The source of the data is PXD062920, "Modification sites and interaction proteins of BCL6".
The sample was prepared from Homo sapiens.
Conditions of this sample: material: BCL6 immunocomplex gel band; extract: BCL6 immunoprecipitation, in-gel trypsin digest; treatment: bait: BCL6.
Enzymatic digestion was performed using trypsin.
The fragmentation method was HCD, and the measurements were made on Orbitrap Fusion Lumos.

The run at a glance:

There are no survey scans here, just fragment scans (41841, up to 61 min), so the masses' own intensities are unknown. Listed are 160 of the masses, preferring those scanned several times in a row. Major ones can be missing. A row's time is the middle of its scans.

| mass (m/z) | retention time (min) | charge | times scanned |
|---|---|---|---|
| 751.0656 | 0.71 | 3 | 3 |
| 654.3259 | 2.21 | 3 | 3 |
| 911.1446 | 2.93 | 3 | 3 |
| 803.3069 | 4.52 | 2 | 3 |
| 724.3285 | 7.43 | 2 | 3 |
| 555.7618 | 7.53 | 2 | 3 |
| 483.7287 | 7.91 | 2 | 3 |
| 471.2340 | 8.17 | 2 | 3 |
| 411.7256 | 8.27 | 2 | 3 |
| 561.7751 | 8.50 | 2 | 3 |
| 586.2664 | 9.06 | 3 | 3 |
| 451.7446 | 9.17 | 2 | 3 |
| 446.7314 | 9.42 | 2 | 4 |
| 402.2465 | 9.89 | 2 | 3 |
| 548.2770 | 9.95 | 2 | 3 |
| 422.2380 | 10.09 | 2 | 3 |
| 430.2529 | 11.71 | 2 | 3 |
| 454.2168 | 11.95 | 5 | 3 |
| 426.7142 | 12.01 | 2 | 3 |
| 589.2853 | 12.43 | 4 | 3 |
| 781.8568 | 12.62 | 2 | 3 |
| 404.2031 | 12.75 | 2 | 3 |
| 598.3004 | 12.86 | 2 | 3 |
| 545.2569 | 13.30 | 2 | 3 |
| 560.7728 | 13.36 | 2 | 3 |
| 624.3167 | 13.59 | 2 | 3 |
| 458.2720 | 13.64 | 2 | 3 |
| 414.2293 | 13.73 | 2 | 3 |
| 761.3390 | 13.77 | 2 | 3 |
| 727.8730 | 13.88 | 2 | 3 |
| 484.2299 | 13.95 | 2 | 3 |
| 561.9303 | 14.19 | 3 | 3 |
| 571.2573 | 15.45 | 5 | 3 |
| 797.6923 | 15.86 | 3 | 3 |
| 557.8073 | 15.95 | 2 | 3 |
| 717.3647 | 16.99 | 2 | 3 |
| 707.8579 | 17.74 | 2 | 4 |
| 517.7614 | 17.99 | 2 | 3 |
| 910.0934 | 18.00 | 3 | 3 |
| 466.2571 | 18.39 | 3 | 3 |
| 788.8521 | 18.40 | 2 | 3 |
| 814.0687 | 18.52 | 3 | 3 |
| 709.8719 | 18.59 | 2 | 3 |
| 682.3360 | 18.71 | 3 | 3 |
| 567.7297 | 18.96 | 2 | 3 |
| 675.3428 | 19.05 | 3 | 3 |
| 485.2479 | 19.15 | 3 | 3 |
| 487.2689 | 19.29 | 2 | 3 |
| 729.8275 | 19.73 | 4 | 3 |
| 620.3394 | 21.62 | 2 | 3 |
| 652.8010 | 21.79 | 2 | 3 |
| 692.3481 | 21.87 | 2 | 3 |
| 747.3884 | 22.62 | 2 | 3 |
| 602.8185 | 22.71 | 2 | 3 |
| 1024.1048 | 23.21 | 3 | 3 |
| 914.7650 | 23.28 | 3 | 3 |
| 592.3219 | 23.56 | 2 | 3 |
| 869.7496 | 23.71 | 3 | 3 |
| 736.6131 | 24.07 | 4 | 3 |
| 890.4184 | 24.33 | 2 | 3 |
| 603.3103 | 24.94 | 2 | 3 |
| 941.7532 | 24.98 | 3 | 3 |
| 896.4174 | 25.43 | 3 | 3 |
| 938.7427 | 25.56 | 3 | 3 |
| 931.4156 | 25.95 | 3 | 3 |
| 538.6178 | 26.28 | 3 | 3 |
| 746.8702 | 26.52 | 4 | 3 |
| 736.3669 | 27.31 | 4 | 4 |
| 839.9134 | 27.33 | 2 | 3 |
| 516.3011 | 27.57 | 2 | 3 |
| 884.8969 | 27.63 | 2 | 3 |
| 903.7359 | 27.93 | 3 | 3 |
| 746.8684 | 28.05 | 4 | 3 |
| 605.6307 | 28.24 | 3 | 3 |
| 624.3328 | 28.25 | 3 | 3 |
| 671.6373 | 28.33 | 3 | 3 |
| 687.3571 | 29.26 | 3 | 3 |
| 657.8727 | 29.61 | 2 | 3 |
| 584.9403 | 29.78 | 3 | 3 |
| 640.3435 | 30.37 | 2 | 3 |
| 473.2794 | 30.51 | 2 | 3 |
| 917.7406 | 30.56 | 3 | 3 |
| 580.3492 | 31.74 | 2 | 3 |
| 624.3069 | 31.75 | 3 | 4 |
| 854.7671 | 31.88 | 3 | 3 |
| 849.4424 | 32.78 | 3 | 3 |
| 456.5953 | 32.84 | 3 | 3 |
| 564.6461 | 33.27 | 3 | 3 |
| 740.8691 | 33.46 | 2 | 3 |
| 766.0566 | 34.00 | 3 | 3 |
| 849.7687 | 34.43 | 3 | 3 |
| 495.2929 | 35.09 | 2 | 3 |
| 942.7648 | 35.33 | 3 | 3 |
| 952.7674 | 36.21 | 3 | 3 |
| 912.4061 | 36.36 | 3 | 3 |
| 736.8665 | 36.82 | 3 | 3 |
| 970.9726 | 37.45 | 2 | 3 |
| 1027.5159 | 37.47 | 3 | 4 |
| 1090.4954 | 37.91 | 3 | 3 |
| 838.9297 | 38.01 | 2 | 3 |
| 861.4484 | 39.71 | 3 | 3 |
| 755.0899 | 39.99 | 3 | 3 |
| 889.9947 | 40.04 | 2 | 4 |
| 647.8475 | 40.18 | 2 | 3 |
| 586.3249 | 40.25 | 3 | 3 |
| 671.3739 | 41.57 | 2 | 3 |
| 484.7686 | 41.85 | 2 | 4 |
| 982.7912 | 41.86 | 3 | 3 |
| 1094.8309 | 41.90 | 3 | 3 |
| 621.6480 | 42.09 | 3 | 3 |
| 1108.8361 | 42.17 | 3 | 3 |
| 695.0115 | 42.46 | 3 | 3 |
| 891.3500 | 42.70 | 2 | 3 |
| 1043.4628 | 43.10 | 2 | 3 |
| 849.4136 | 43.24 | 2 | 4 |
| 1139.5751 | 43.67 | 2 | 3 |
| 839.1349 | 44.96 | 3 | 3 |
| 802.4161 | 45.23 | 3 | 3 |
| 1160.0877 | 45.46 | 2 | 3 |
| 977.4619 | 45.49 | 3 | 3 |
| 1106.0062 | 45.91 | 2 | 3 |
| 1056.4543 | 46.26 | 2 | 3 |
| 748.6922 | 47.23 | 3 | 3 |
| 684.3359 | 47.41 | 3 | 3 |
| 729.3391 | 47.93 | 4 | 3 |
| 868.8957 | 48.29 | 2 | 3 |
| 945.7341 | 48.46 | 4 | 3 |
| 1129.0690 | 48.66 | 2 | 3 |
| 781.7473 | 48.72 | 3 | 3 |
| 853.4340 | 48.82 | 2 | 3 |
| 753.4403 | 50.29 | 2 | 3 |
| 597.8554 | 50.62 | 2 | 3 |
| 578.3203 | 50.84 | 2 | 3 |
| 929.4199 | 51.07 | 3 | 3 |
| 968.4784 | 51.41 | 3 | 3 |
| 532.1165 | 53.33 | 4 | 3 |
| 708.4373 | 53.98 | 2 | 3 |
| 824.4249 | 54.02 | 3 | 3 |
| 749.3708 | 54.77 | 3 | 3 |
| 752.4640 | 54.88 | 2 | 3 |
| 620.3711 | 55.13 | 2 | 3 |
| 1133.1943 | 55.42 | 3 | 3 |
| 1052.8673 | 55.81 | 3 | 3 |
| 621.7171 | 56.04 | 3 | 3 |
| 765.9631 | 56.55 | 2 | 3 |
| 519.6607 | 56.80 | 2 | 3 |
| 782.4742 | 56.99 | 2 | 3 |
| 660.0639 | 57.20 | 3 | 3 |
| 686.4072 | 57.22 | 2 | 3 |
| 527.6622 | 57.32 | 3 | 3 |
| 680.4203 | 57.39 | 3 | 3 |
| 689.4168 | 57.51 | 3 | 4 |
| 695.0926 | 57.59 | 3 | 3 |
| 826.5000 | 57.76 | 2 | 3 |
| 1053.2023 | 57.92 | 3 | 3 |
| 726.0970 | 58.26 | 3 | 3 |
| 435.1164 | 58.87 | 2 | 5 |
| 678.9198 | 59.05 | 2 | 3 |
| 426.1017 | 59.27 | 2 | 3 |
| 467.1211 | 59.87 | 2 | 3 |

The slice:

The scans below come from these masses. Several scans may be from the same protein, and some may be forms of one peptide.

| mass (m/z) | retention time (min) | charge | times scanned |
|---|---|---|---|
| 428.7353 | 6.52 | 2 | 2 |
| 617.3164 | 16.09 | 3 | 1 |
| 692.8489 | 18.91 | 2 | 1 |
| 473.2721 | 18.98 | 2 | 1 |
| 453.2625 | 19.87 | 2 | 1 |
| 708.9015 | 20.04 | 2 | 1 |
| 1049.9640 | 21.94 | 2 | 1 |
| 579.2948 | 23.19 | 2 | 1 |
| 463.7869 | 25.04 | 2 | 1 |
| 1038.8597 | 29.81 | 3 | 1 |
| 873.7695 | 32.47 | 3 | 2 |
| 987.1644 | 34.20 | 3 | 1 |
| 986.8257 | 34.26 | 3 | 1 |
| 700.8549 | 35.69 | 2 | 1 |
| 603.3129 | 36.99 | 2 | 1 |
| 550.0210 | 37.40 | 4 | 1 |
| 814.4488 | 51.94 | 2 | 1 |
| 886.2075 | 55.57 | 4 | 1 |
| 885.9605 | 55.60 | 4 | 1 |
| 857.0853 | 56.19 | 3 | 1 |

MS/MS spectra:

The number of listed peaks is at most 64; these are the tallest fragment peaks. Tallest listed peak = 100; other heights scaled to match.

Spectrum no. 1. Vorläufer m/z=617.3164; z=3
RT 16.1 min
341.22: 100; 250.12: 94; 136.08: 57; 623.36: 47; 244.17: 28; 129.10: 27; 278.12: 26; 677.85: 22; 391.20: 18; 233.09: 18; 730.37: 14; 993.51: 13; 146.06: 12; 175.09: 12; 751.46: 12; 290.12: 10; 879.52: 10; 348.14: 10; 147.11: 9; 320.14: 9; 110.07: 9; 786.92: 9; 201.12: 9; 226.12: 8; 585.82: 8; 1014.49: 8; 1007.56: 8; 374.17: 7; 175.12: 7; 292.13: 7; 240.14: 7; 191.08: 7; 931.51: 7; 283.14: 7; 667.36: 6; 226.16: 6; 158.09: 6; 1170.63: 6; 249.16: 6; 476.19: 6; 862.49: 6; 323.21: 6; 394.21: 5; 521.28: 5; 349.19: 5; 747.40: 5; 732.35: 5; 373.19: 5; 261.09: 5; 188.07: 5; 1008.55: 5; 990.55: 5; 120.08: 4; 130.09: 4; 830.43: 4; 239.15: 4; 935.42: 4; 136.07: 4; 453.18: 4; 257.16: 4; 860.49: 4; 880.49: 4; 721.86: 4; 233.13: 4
Best candidate: YNLTISDVSGC[Carbamidomethyl]LSVPPK (fairly confident, 90%)
Source protein: Isoform M6 of Mucin-1 (MUC1, P15941-13)
Annotation: 147.11 [y1], 244.17 [y2], 341.22 [y3], 730.37 [y14++], 786.92 [y15++], 278.12 [b2], 391.20 [b3], 993.51 [b9], 129.10 [y1-H2O], 130.09 [y1-NH3], 226.16 [y2-H2O], 323.21 [y3-H2O], 721.86 [y14-NH3++], 261.09 [b2-NH3], 373.19 [b3-H2O], 374.17 [b3-NH3], 250.12 [a2], 201.12 [internal IS], 136.08 [imm Y]

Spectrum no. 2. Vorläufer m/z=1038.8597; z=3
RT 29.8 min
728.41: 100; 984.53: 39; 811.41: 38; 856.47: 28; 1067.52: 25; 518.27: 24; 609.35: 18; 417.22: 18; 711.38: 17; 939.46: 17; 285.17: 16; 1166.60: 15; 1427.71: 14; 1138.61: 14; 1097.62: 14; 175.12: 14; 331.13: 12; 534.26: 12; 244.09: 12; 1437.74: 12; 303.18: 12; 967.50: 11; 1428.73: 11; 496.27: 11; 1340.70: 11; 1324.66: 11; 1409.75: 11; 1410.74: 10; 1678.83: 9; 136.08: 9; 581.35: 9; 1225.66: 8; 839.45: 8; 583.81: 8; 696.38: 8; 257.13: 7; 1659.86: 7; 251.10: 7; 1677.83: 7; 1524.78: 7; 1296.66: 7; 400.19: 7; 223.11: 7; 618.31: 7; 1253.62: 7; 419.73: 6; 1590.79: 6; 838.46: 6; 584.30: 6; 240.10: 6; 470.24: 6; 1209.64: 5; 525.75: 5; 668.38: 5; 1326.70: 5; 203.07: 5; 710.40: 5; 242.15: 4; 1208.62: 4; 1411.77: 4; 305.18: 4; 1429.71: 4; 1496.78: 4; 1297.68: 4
Best candidate: RQPNISDQQVSALSYSDQIQQPLTNQR (confident, 99%)
Source protein: a variant or close relative of Dual specificity tyrosine-phosphorylation-regulated kinase 1A (DYRK1A, Q13627)
Annotation: 175.12 [y1], 303.18 [y2], 417.22 [y3], 518.27 [y4], 728.41 [y6], 856.47 [y7], 984.53 [y8], 1097.62 [y9], 1225.66 [y10], 1340.70 [y11], 1427.71 [y12], 1590.79 [y13], 1677.83 [y14], 285.17 [b2], 496.27 [b4], 609.35 [b5], 305.18 [b5++], 696.38 [b6], 811.41 [b7], 939.46 [b8], 470.24 [b8++], 1067.52 [b9], 534.26 [b9++], 1166.60 [b10], 583.81 [b10++], 1253.62 [b11], 1324.66 [b12], 1437.74 [b13], 1524.78 [b14], 400.19 [y3-NH3], 710.40 [y6-H2O], 711.38 [y6-NH3], 838.46 [y7-H2O], 839.45 [y7-NH3], 419.73 [y7-H2O++], 967.50 [y8-NH3], 1208.62 [y10-NH3], 525.75 [b9-NH3++], 618.31 [b11-H2O++], 581.35 [a5], 668.38 [a6], 1138.61 [a10], 1409.75 [a13], 1496.78 [a14], 203.07 [internal SD], 223.11 [internal SY-CO], 242.15 [internal QI], 244.09 [internal DQ], 251.10 [internal SY], 257.13 [internal QQ], 331.13 [internal SDQ], 136.08 [imm Y], 1678.83 [y14 13C]

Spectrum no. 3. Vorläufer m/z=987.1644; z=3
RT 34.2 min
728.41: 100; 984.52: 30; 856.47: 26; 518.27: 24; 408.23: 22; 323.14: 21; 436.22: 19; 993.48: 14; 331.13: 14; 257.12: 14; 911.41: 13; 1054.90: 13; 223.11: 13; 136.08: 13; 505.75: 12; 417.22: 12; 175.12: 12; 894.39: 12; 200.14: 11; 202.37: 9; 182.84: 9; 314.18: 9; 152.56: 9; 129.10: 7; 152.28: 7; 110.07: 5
Best candidate: QPNISDQQVSALSYSDQIQQPLTNQR at M+1 (fairly confident, 90%)
Source protein: a variant or close relative of Dual specificity tyrosine-phosphorylation-regulated kinase 1A (DYRK1A, Q13627)
Annotation: 175.12 [y1], 417.22 [y3], 518.27 [y4], 728.41 [y6], 856.47 [y7], 984.52 [y8], 911.41 [b8], 323.14 [b3-NH3], 436.22 [b4-NH3], 894.39 [b8-NH3], 993.48 [b9-NH3], 257.12 [internal QQ], 331.13 [internal SDQ], 136.08 [imm Y]

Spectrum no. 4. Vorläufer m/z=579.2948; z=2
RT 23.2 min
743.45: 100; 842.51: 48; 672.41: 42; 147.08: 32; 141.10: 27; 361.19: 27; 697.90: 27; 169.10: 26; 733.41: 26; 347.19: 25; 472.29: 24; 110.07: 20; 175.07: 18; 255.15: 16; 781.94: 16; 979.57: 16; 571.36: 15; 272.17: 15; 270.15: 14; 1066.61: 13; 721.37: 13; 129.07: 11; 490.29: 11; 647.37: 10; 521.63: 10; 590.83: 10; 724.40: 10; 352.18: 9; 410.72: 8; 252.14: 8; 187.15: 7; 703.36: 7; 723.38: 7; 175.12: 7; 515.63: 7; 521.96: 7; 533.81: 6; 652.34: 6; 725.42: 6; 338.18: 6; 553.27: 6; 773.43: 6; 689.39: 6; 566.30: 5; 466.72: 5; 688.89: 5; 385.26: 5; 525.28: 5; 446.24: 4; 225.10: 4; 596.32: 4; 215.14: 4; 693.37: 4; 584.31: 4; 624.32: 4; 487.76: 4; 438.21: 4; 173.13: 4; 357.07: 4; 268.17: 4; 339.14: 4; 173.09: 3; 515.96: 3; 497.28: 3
Best candidate: VTVYEYDIR (fairly confident, 85%); something else (doubtful, 15%)
Source protein: Kelch repeat and BTB domain-containing protein 6 (KBTBD6, Q86V97)
Annotation: 175.12 [y1], 566.30 [y4], 173.13 [a2]

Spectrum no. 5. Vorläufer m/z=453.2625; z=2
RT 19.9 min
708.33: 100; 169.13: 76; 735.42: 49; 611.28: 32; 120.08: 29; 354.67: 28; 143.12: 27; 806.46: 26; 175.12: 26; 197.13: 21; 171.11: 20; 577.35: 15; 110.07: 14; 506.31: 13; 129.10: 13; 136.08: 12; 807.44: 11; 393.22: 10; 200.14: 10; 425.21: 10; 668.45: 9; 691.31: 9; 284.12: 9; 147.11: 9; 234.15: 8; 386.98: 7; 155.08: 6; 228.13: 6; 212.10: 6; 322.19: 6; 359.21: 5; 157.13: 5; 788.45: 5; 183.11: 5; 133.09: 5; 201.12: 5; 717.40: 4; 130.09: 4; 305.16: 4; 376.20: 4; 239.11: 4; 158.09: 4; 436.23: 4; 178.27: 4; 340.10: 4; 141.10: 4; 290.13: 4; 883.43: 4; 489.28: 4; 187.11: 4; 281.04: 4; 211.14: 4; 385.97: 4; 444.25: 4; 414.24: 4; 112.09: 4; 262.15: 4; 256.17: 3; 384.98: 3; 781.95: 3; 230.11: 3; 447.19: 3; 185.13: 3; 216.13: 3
Best candidate: VAGTALAFR (confident, 99%)
Source protein: MAP/microtubule affinity-regulating kinase 4 (MARK4, Q96L34)
Annotation: 175.12 [y1], 322.19 [y2], 393.22 [y3], 506.31 [y4], 577.35 [y5], 735.42 [y7], 806.46 [y8], 171.11 [b2], 228.13 [b3], 158.09 [y1-NH3], 305.16 [y2-NH3], 376.20 [y3-NH3], 489.28 [y4-NH3], 717.40 [y7-H2O], 359.21 [y7-H2O++], 788.45 [y8-H2O], 143.12 [a2], 200.14 [a3], 212.10 [internal AGT-H2O], 230.11 [internal AGT], 256.17 [internal ALA], 112.09 [imm R-NH3], 120.08 [imm F]

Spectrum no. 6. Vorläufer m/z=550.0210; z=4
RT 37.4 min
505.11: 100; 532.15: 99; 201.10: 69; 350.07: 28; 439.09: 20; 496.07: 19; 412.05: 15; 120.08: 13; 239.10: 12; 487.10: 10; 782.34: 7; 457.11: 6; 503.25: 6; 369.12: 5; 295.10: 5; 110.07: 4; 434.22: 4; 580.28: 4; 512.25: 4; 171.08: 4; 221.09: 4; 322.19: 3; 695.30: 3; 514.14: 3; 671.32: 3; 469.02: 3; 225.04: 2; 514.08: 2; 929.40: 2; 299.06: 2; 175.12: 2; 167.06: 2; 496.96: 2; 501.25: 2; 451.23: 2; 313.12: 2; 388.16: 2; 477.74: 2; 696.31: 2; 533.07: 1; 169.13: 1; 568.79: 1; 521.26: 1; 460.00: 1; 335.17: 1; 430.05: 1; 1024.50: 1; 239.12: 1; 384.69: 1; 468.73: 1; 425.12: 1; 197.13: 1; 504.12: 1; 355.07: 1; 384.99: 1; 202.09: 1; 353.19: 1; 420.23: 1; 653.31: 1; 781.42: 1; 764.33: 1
Best candidate: SLAHVFQGELVSSFDEEFR (fairly confident, 85%); something else (doubtful, 15%)
Source protein: Protein FAM83H (FAM83H, Q6ZRV2)
Annotation: 175.12 [y1], 322.19 [y2], 451.23 [y3], 580.28 [y4], 695.30 [y5], 929.40 [y7], 110.07 [imm H], 120.08 [imm F]

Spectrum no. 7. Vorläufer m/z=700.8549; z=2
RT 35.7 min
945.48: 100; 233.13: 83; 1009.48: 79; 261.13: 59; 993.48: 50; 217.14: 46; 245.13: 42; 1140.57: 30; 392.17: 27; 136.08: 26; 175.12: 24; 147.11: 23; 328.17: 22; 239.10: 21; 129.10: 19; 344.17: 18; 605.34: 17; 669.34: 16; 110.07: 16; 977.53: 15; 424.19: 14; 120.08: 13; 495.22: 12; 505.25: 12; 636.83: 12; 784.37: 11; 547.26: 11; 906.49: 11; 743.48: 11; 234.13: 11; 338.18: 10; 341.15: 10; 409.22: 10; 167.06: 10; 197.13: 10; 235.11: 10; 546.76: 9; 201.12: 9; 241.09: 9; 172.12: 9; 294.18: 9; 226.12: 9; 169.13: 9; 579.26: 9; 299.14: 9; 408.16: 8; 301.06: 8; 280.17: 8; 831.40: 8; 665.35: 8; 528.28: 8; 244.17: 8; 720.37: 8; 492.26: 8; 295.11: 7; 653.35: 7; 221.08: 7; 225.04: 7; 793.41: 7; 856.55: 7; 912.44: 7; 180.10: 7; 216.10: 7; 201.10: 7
Best candidate: PYYALQHSFFK (confident, 99%)
Source protein: Dual specificity tyrosine-phosphorylation-regulated kinase 1A (DYRK1A, Q13627)
Annotation: 147.11 [y1], 294.18 [y2], 528.28 [y4], 665.35 [y5], 793.41 [y6], 906.49 [y7], 977.53 [y8], 1140.57 [y9], 261.13 [b2], 424.19 [b3], 495.22 [b4], 129.10 [y1-H2O], 233.13 [a2], 110.07 [imm H], 120.08 [imm F], 136.08 [imm Y]

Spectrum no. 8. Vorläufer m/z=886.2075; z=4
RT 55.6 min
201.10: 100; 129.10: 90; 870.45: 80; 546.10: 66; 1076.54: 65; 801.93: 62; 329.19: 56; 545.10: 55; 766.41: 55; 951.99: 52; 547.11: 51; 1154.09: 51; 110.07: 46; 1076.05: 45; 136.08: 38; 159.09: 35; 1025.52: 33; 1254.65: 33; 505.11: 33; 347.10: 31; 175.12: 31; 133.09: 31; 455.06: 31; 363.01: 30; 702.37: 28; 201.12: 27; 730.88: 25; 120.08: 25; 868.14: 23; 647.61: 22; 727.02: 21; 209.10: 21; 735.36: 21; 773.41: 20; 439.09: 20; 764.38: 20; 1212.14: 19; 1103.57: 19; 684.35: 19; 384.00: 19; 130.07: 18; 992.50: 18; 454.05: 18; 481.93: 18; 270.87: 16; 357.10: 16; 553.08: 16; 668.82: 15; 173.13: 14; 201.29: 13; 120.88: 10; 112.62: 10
Best candidate: KYGATVDLWSIGVTFYHAATGSLPFRPFEGPR at M+1 (fairly confident, 90%)
Source protein: Serine/threonine-protein kinase TBK1 (TBK1, Q9UHD2)
Annotation: 175.12 [y1], 329.19 [y3], 702.37 [y6], 730.88 [y13++], 766.41 [y14++], 801.93 [y15++], 870.45 [y16++], 951.99 [y17++], 1025.52 [y18++], 1076.05 [y19++], 1154.09 [y21++], 735.36 [b7], 684.35 [y6-H2O], 173.13 [internal TV-CO], 201.12 [internal TV], 209.10 [internal HA], 110.07 [imm H], 120.08 [imm F], 136.08 [imm Y], 159.09 [imm W]

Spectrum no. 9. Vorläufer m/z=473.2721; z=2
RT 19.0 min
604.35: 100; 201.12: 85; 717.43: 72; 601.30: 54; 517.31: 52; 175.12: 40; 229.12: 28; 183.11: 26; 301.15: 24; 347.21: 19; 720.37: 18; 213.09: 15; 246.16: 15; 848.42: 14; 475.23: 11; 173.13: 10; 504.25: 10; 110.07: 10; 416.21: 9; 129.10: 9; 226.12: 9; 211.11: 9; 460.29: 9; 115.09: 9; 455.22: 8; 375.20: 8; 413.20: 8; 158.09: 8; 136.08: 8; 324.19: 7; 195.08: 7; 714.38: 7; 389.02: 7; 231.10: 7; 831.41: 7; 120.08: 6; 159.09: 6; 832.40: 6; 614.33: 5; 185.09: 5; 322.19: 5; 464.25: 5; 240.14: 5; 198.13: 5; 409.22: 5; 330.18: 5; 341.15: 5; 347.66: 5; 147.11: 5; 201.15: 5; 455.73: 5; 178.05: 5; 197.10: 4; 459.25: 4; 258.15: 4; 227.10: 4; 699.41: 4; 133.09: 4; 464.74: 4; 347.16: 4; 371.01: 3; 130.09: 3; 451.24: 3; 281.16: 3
Best candidate: none found

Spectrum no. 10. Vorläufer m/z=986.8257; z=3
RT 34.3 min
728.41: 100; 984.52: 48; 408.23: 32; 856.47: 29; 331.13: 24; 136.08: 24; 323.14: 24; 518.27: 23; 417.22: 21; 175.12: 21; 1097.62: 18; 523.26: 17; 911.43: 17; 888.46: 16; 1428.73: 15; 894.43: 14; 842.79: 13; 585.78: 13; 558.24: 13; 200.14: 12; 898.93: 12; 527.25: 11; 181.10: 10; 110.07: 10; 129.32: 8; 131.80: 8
Relative to scan 2, the neutral mass is about 156.10 Da lighter. Shared peaks include that scan's y1, y3, y4, y6, y7, y8 and y9. Moved by the same mass: that scan's b9 to 911.43 (b8 here).
Best candidate: QPNISDQQVSALSYSDQIQQPLTNQR (fairly confident, 90%)
Source protein: a variant or close relative of Dual specificity tyrosine-phosphorylation-regulated kinase 1A (DYRK1A, Q13627)
Annotation: 175.12 [y1], 417.22 [y3], 518.27 [y4], 728.41 [y6], 856.47 [y7], 984.52 [y8], 1097.62 [y9], 911.43 [b8], 323.14 [b3-NH3], 523.26 [b5-NH3], 331.13 [internal SDQ], 527.25 [internal PNISD], 136.08 [imm Y]

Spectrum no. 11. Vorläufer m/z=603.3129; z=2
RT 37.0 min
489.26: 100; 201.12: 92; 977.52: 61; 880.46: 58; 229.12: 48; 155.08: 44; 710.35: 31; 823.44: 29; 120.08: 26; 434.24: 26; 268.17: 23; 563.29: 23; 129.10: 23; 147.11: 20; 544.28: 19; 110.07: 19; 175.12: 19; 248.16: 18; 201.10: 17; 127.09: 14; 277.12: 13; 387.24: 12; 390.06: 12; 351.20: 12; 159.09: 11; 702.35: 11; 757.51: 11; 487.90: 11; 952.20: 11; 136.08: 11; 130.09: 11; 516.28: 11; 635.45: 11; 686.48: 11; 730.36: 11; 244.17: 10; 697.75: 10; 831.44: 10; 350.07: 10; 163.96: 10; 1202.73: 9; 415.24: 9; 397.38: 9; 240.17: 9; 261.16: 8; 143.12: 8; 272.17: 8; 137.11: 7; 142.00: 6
Best candidate: VEPGLFEWTK (confident, 98%)
Source protein: Ubiquitin-associated and SH3 domain-containing protein B (UBASH3B, Q8TF42) (or a close relative)
Annotation: 147.11 [y1], 248.16 [y2], 434.24 [y3], 563.29 [y4], 710.35 [y5], 823.44 [y6], 880.46 [y7], 977.52 [y8], 489.26 [y8++], 229.12 [b2], 129.10 [y1-H2O], 130.09 [y1-NH3], 201.12 [a2], 127.09 [internal PG-CO], 155.08 [internal PG], 268.17 [internal PGL], 277.12 [internal FE], 415.24 [internal PGLF], 730.36 [internal PGLFEW], 120.08 [imm F], 159.09 [imm W]

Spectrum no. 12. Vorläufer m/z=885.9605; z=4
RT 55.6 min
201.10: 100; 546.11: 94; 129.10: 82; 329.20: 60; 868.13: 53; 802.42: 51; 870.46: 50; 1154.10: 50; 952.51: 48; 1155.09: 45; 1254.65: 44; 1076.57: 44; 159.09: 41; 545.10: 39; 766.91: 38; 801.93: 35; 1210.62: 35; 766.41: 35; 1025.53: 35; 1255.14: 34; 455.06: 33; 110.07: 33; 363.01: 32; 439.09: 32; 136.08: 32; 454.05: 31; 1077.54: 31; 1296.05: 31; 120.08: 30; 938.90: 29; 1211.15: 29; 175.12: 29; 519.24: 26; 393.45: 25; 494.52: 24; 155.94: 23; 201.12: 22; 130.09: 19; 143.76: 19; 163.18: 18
Best candidate: KYGATVDLWSIGVTFYHAATGSLPFRPFEGPR (fairly confident, 90%)
Source protein: Serine/threonine-protein kinase TBK1 (TBK1, Q9UHD2)
Annotation: 175.12 [y1], 329.20 [y3], 766.41 [y14++], 801.93 [y15++], 870.46 [y16++], 1025.53 [y18++], 1154.10 [y21++], 1210.62 [y22++], 1155.09 [b22-NH3++], 110.07 [imm H], 120.08 [imm F], 136.08 [imm Y], 159.09 [imm W], 766.91 [y14++ 13C]

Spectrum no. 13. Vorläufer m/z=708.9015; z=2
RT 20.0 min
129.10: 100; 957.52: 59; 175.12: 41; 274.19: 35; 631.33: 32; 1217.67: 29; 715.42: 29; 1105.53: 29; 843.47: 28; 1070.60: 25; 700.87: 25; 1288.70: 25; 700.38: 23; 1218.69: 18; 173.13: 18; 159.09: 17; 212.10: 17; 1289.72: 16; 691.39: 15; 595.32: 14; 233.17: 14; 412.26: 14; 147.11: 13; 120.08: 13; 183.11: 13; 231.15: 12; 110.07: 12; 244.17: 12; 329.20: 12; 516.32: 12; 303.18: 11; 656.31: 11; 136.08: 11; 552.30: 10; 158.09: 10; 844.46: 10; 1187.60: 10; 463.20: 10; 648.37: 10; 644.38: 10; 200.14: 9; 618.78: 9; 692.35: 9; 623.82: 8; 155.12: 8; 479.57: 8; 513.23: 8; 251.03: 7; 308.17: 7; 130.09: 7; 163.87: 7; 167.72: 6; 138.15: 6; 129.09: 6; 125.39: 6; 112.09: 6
Best candidate: KAFLNQAQIEVR (confident, 99%)
Source protein: Dual specificity tyrosine-phosphorylation-regulated kinase 1A (DYRK1A, Q13627)
Annotation: 175.12 [y1], 274.19 [y2], 516.32 [y4], 644.38 [y5], 715.42 [y6], 843.47 [y7], 957.52 [y8], 1070.60 [y9], 1217.67 [y10], 1288.70 [y11], 200.14 [b2], 158.09 [y1-NH3], 183.11 [b2-NH3], 329.20 [b3-H2O], 112.09 [imm R-NH3], 120.08 [imm F]

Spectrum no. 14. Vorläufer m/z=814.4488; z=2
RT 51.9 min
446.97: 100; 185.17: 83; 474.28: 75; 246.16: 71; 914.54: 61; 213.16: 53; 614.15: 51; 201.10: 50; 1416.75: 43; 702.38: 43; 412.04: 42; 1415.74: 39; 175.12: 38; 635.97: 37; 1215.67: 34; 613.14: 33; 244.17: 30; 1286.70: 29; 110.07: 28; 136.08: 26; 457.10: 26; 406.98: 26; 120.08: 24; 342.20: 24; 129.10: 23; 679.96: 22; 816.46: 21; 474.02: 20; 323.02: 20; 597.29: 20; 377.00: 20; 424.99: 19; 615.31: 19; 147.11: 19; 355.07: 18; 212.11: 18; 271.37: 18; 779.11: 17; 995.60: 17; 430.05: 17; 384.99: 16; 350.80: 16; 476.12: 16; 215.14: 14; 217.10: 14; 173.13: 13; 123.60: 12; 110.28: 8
Best candidate: VIEASDVVLEVLDAR (confident, 99%)
Source protein: Guanine nucleotide-binding protein-like 3 (GNL3, Q9BVP2)
Annotation: 175.12 [y1], 246.16 [y2], 702.38 [y6], 914.54 [y8], 1215.67 [y11], 1286.70 [y12], 1415.74 [y13], 213.16 [b2], 342.20 [b3], 615.31 [b6], 995.60 [y9-H2O], 597.29 [b6-H2O], 185.17 [a2], 1416.75 [y13 13C]

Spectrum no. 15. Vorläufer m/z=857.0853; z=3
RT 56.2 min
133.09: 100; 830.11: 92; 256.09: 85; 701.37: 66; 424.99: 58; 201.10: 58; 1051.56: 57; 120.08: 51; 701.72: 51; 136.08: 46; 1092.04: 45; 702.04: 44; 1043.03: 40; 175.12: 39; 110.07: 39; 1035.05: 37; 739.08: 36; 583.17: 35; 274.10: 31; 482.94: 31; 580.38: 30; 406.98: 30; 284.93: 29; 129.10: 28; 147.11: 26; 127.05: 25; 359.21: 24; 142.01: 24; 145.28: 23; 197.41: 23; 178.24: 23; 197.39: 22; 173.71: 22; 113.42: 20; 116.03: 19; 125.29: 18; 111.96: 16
Best candidate: unassigned

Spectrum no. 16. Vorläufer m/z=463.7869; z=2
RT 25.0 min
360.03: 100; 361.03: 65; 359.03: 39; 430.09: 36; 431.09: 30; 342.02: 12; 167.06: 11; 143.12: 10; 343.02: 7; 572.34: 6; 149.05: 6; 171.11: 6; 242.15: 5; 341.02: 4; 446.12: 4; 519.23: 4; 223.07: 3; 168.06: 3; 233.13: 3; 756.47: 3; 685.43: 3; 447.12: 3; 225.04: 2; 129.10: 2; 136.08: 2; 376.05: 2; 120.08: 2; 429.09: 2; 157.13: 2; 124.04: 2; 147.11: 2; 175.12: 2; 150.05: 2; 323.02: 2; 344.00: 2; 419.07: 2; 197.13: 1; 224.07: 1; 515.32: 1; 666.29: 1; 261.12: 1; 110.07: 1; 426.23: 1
Best candidate: GLALGPSLAK (fairly confident, 90%)
Source protein: Zinc finger protein 408 (ZNF408, Q9H9D4)
Annotation: 147.11 [y1], 515.32 [y5], 572.34 [y6], 685.43 [y7], 756.47 [y8], 171.11 [b2], 242.15 [b3], 129.10 [y1-H2O], 143.12 [a2]

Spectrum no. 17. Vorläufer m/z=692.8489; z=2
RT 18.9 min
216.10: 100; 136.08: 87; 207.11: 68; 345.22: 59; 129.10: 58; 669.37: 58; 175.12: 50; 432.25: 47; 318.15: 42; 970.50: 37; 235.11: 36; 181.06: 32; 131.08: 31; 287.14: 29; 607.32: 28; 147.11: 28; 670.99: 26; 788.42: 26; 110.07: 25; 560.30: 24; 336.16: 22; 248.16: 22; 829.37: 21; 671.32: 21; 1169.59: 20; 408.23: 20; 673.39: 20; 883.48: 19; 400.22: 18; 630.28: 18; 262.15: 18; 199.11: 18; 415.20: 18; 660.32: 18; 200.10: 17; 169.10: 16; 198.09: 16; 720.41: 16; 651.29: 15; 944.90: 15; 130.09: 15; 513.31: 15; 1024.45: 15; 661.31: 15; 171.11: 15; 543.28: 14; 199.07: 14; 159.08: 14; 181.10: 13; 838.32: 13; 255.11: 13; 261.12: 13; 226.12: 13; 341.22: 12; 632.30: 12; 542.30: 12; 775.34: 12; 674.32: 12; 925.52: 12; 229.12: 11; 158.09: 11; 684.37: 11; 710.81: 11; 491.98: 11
Best candidate: SQAQSYIAQNFK (confident, 99%)
Source protein: Kelch repeat and BTB domain-containing protein 6 (KBTBD6, Q86V97)
Annotation: 147.11 [y1], 408.23 [y3], 607.32 [y5], 720.41 [y6], 883.48 [y7], 970.50 [y8], 1169.59 [y10], 216.10 [b2], 287.14 [b3], 415.20 [b4], 129.10 [y1-H2O], 130.09 [y1-NH3], 198.09 [b2-H2O], 199.07 [b2-NH3], 136.08 [imm Y]

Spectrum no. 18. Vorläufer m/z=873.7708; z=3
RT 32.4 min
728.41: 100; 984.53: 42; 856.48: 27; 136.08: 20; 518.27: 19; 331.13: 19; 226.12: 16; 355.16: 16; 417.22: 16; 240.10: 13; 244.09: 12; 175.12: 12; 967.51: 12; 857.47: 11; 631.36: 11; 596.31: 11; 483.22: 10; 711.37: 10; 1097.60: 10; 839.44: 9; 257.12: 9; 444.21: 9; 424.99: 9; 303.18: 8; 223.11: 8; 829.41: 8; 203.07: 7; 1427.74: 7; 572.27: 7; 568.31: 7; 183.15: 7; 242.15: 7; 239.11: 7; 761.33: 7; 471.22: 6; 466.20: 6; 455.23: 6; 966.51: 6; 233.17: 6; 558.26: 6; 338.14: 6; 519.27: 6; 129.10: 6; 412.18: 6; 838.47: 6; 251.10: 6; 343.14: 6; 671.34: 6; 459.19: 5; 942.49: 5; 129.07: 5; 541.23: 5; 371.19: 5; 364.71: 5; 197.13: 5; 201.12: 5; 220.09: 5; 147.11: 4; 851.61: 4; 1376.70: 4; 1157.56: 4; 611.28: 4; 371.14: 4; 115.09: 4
Compared with scan 10, this peptide measures about 339.16 Da lighter. The peaks in common include that scan's y1, y3, y4, y6, y7, y8 and y9. Shifted by that mass: scan 10's b8 to 572.27 (b5 here).
Best candidate: ISDQQVSALSYSDQIQQPLTNQR (confident, 99%)
Source protein: a variant or close relative of Dual specificity tyrosine-phosphorylation-regulated kinase 1A (DYRK1A, Q13627)
Annotation: 175.12 [y1], 303.18 [y2], 417.22 [y3], 518.27 [y4], 631.36 [y5], 728.41 [y6], 364.71 [y6++], 856.48 [y7], 984.53 [y8], 1097.60 [y9], 1427.74 [y12], 201.12 [b2], 444.21 [b4], 572.27 [b5], 671.34 [b6], 829.41 [b8], 942.49 [b9], 711.37 [y6-NH3], 839.44 [y7-NH3], 966.51 [y8-H2O], 967.51 [y8-NH3], 203.07 [internal SD], 223.11 [internal SY-CO], 226.12 [internal QP], 242.15 [internal QI], 244.09 [internal DQ], 251.10 [internal SY], 257.12 [internal QQ], 331.13 [internal SDQ], 338.14 [internal SYS], 459.19 [internal SDQQ], 471.22 [internal DQQV], 136.08 [imm Y]

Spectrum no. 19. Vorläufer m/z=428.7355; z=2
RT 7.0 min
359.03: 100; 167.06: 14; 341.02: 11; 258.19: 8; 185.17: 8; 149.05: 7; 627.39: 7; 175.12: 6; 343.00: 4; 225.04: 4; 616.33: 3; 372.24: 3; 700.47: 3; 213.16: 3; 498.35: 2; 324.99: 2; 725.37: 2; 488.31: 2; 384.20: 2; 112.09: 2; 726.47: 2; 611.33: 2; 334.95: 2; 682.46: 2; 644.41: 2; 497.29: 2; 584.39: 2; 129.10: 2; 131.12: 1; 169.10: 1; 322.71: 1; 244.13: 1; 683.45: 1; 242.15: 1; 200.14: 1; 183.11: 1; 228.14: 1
Best candidate: RDAEIPR (tentative, 60%); something else (tentative, 40%)
Source protein: Microtubule-associated tumor suppressor candidate 2 (MTUS2, Q5JR59), if the peptide is right
Annotation: 175.12 [y1], 112.09 [imm R-NH3]

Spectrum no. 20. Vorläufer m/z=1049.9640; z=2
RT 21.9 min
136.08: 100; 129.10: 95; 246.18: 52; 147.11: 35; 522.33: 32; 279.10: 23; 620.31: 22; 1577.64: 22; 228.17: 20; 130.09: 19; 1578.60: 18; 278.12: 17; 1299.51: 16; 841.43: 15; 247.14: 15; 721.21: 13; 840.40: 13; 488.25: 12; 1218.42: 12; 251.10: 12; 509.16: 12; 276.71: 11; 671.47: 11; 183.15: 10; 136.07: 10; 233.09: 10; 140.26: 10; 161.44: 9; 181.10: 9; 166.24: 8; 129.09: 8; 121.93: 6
Best candidate: KVYNDGYDDDNYDYIVK (fairly confident, 90%)
Source protein: Dual specificity tyrosine-phosphorylation-regulated kinase 1A (DYRK1A, Q13627)
Annotation: 147.11 [y1], 246.18 [y2], 522.33 [y4], 228.17 [b2], 620.31 [b5], 840.40 [b7], 1299.51 [b11], 129.10 [y1-H2O], 130.09 [y1-NH3], 1577.64 [y13-NH3], 488.25 [b4-NH3], 251.10 [internal YD-CO], 278.12 [internal YN], 279.10 [internal YD], 509.16 [internal YDDD], 136.08 [imm Y]

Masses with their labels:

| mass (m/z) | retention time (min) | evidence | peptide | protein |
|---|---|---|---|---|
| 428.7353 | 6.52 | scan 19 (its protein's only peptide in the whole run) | RDAEIPR (uncertain) | MTUS2, if the peptide is right (rests on one peptide) |
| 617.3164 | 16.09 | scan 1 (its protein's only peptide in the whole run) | YNLTISDVSGC[Carbamidomethyl]LSVPPK | MUC1 (rests on one peptide) |
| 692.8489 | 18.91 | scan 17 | SQAQSYIAQNFK | KBTBD6 |
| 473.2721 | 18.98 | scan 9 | unknown | - |
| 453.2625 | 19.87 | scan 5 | VAGTALAFR | MARK4 |
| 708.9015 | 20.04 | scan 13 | KAFLNQAQIEVR | DYRK1A |
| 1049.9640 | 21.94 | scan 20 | KVYNDGYDDDNYDYIVK | DYRK1A |
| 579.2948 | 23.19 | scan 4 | VTVYEYDIR | KBTBD6 |
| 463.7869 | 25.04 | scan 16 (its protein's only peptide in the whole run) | GLALGPSLAK | ZNF408 (rests on one peptide) |
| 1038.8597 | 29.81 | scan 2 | RQPNISDQQVSALSYSDQIQQPLTNQR | a variant or close relative of DYRK1A |
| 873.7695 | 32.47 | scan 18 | ISDQQVSALSYSDQIQQPLTNQR | a variant or close relative of DYRK1A |
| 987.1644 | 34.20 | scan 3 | QPNISDQQVSALSYSDQIQQPLTNQR at M+1 | a variant or close relative of DYRK1A |
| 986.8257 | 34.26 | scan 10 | QPNISDQQVSALSYSDQIQQPLTNQR | a variant or close relative of DYRK1A |
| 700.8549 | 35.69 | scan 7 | PYYALQHSFFK | DYRK1A |
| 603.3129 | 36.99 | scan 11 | VEPGLFEWTK | UBASH3B (or a close relative) |
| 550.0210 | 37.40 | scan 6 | SLAHVFQGELVSSFDEEFR | FAM83H |
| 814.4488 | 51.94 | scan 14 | VIEASDVVLEVLDAR | GNL3 |
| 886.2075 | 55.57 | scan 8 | KYGATVDLWSIGVTFYHAATGSLPFRPFEGPR at M+1 | TBK1 |
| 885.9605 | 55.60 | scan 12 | KYGATVDLWSIGVTFYHAATGSLPFRPFEGPR | TBK1 |
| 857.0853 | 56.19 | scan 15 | unknown | - |

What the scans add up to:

- Scans 2, 3, 7, 10, 13, 18 and 20: 6 peptides of Dual specificity tyrosine-phosphorylation-regulated kinase 1A (DYRK1A, Q13627) or of its close relatives.
- Scans 4 and 17: 2 peptides of Kelch repeat and BTB domain-containing protein 6 (KBTBD6, Q86V97). These scans cover residues 190-201 and 583-591 of its 674 residues.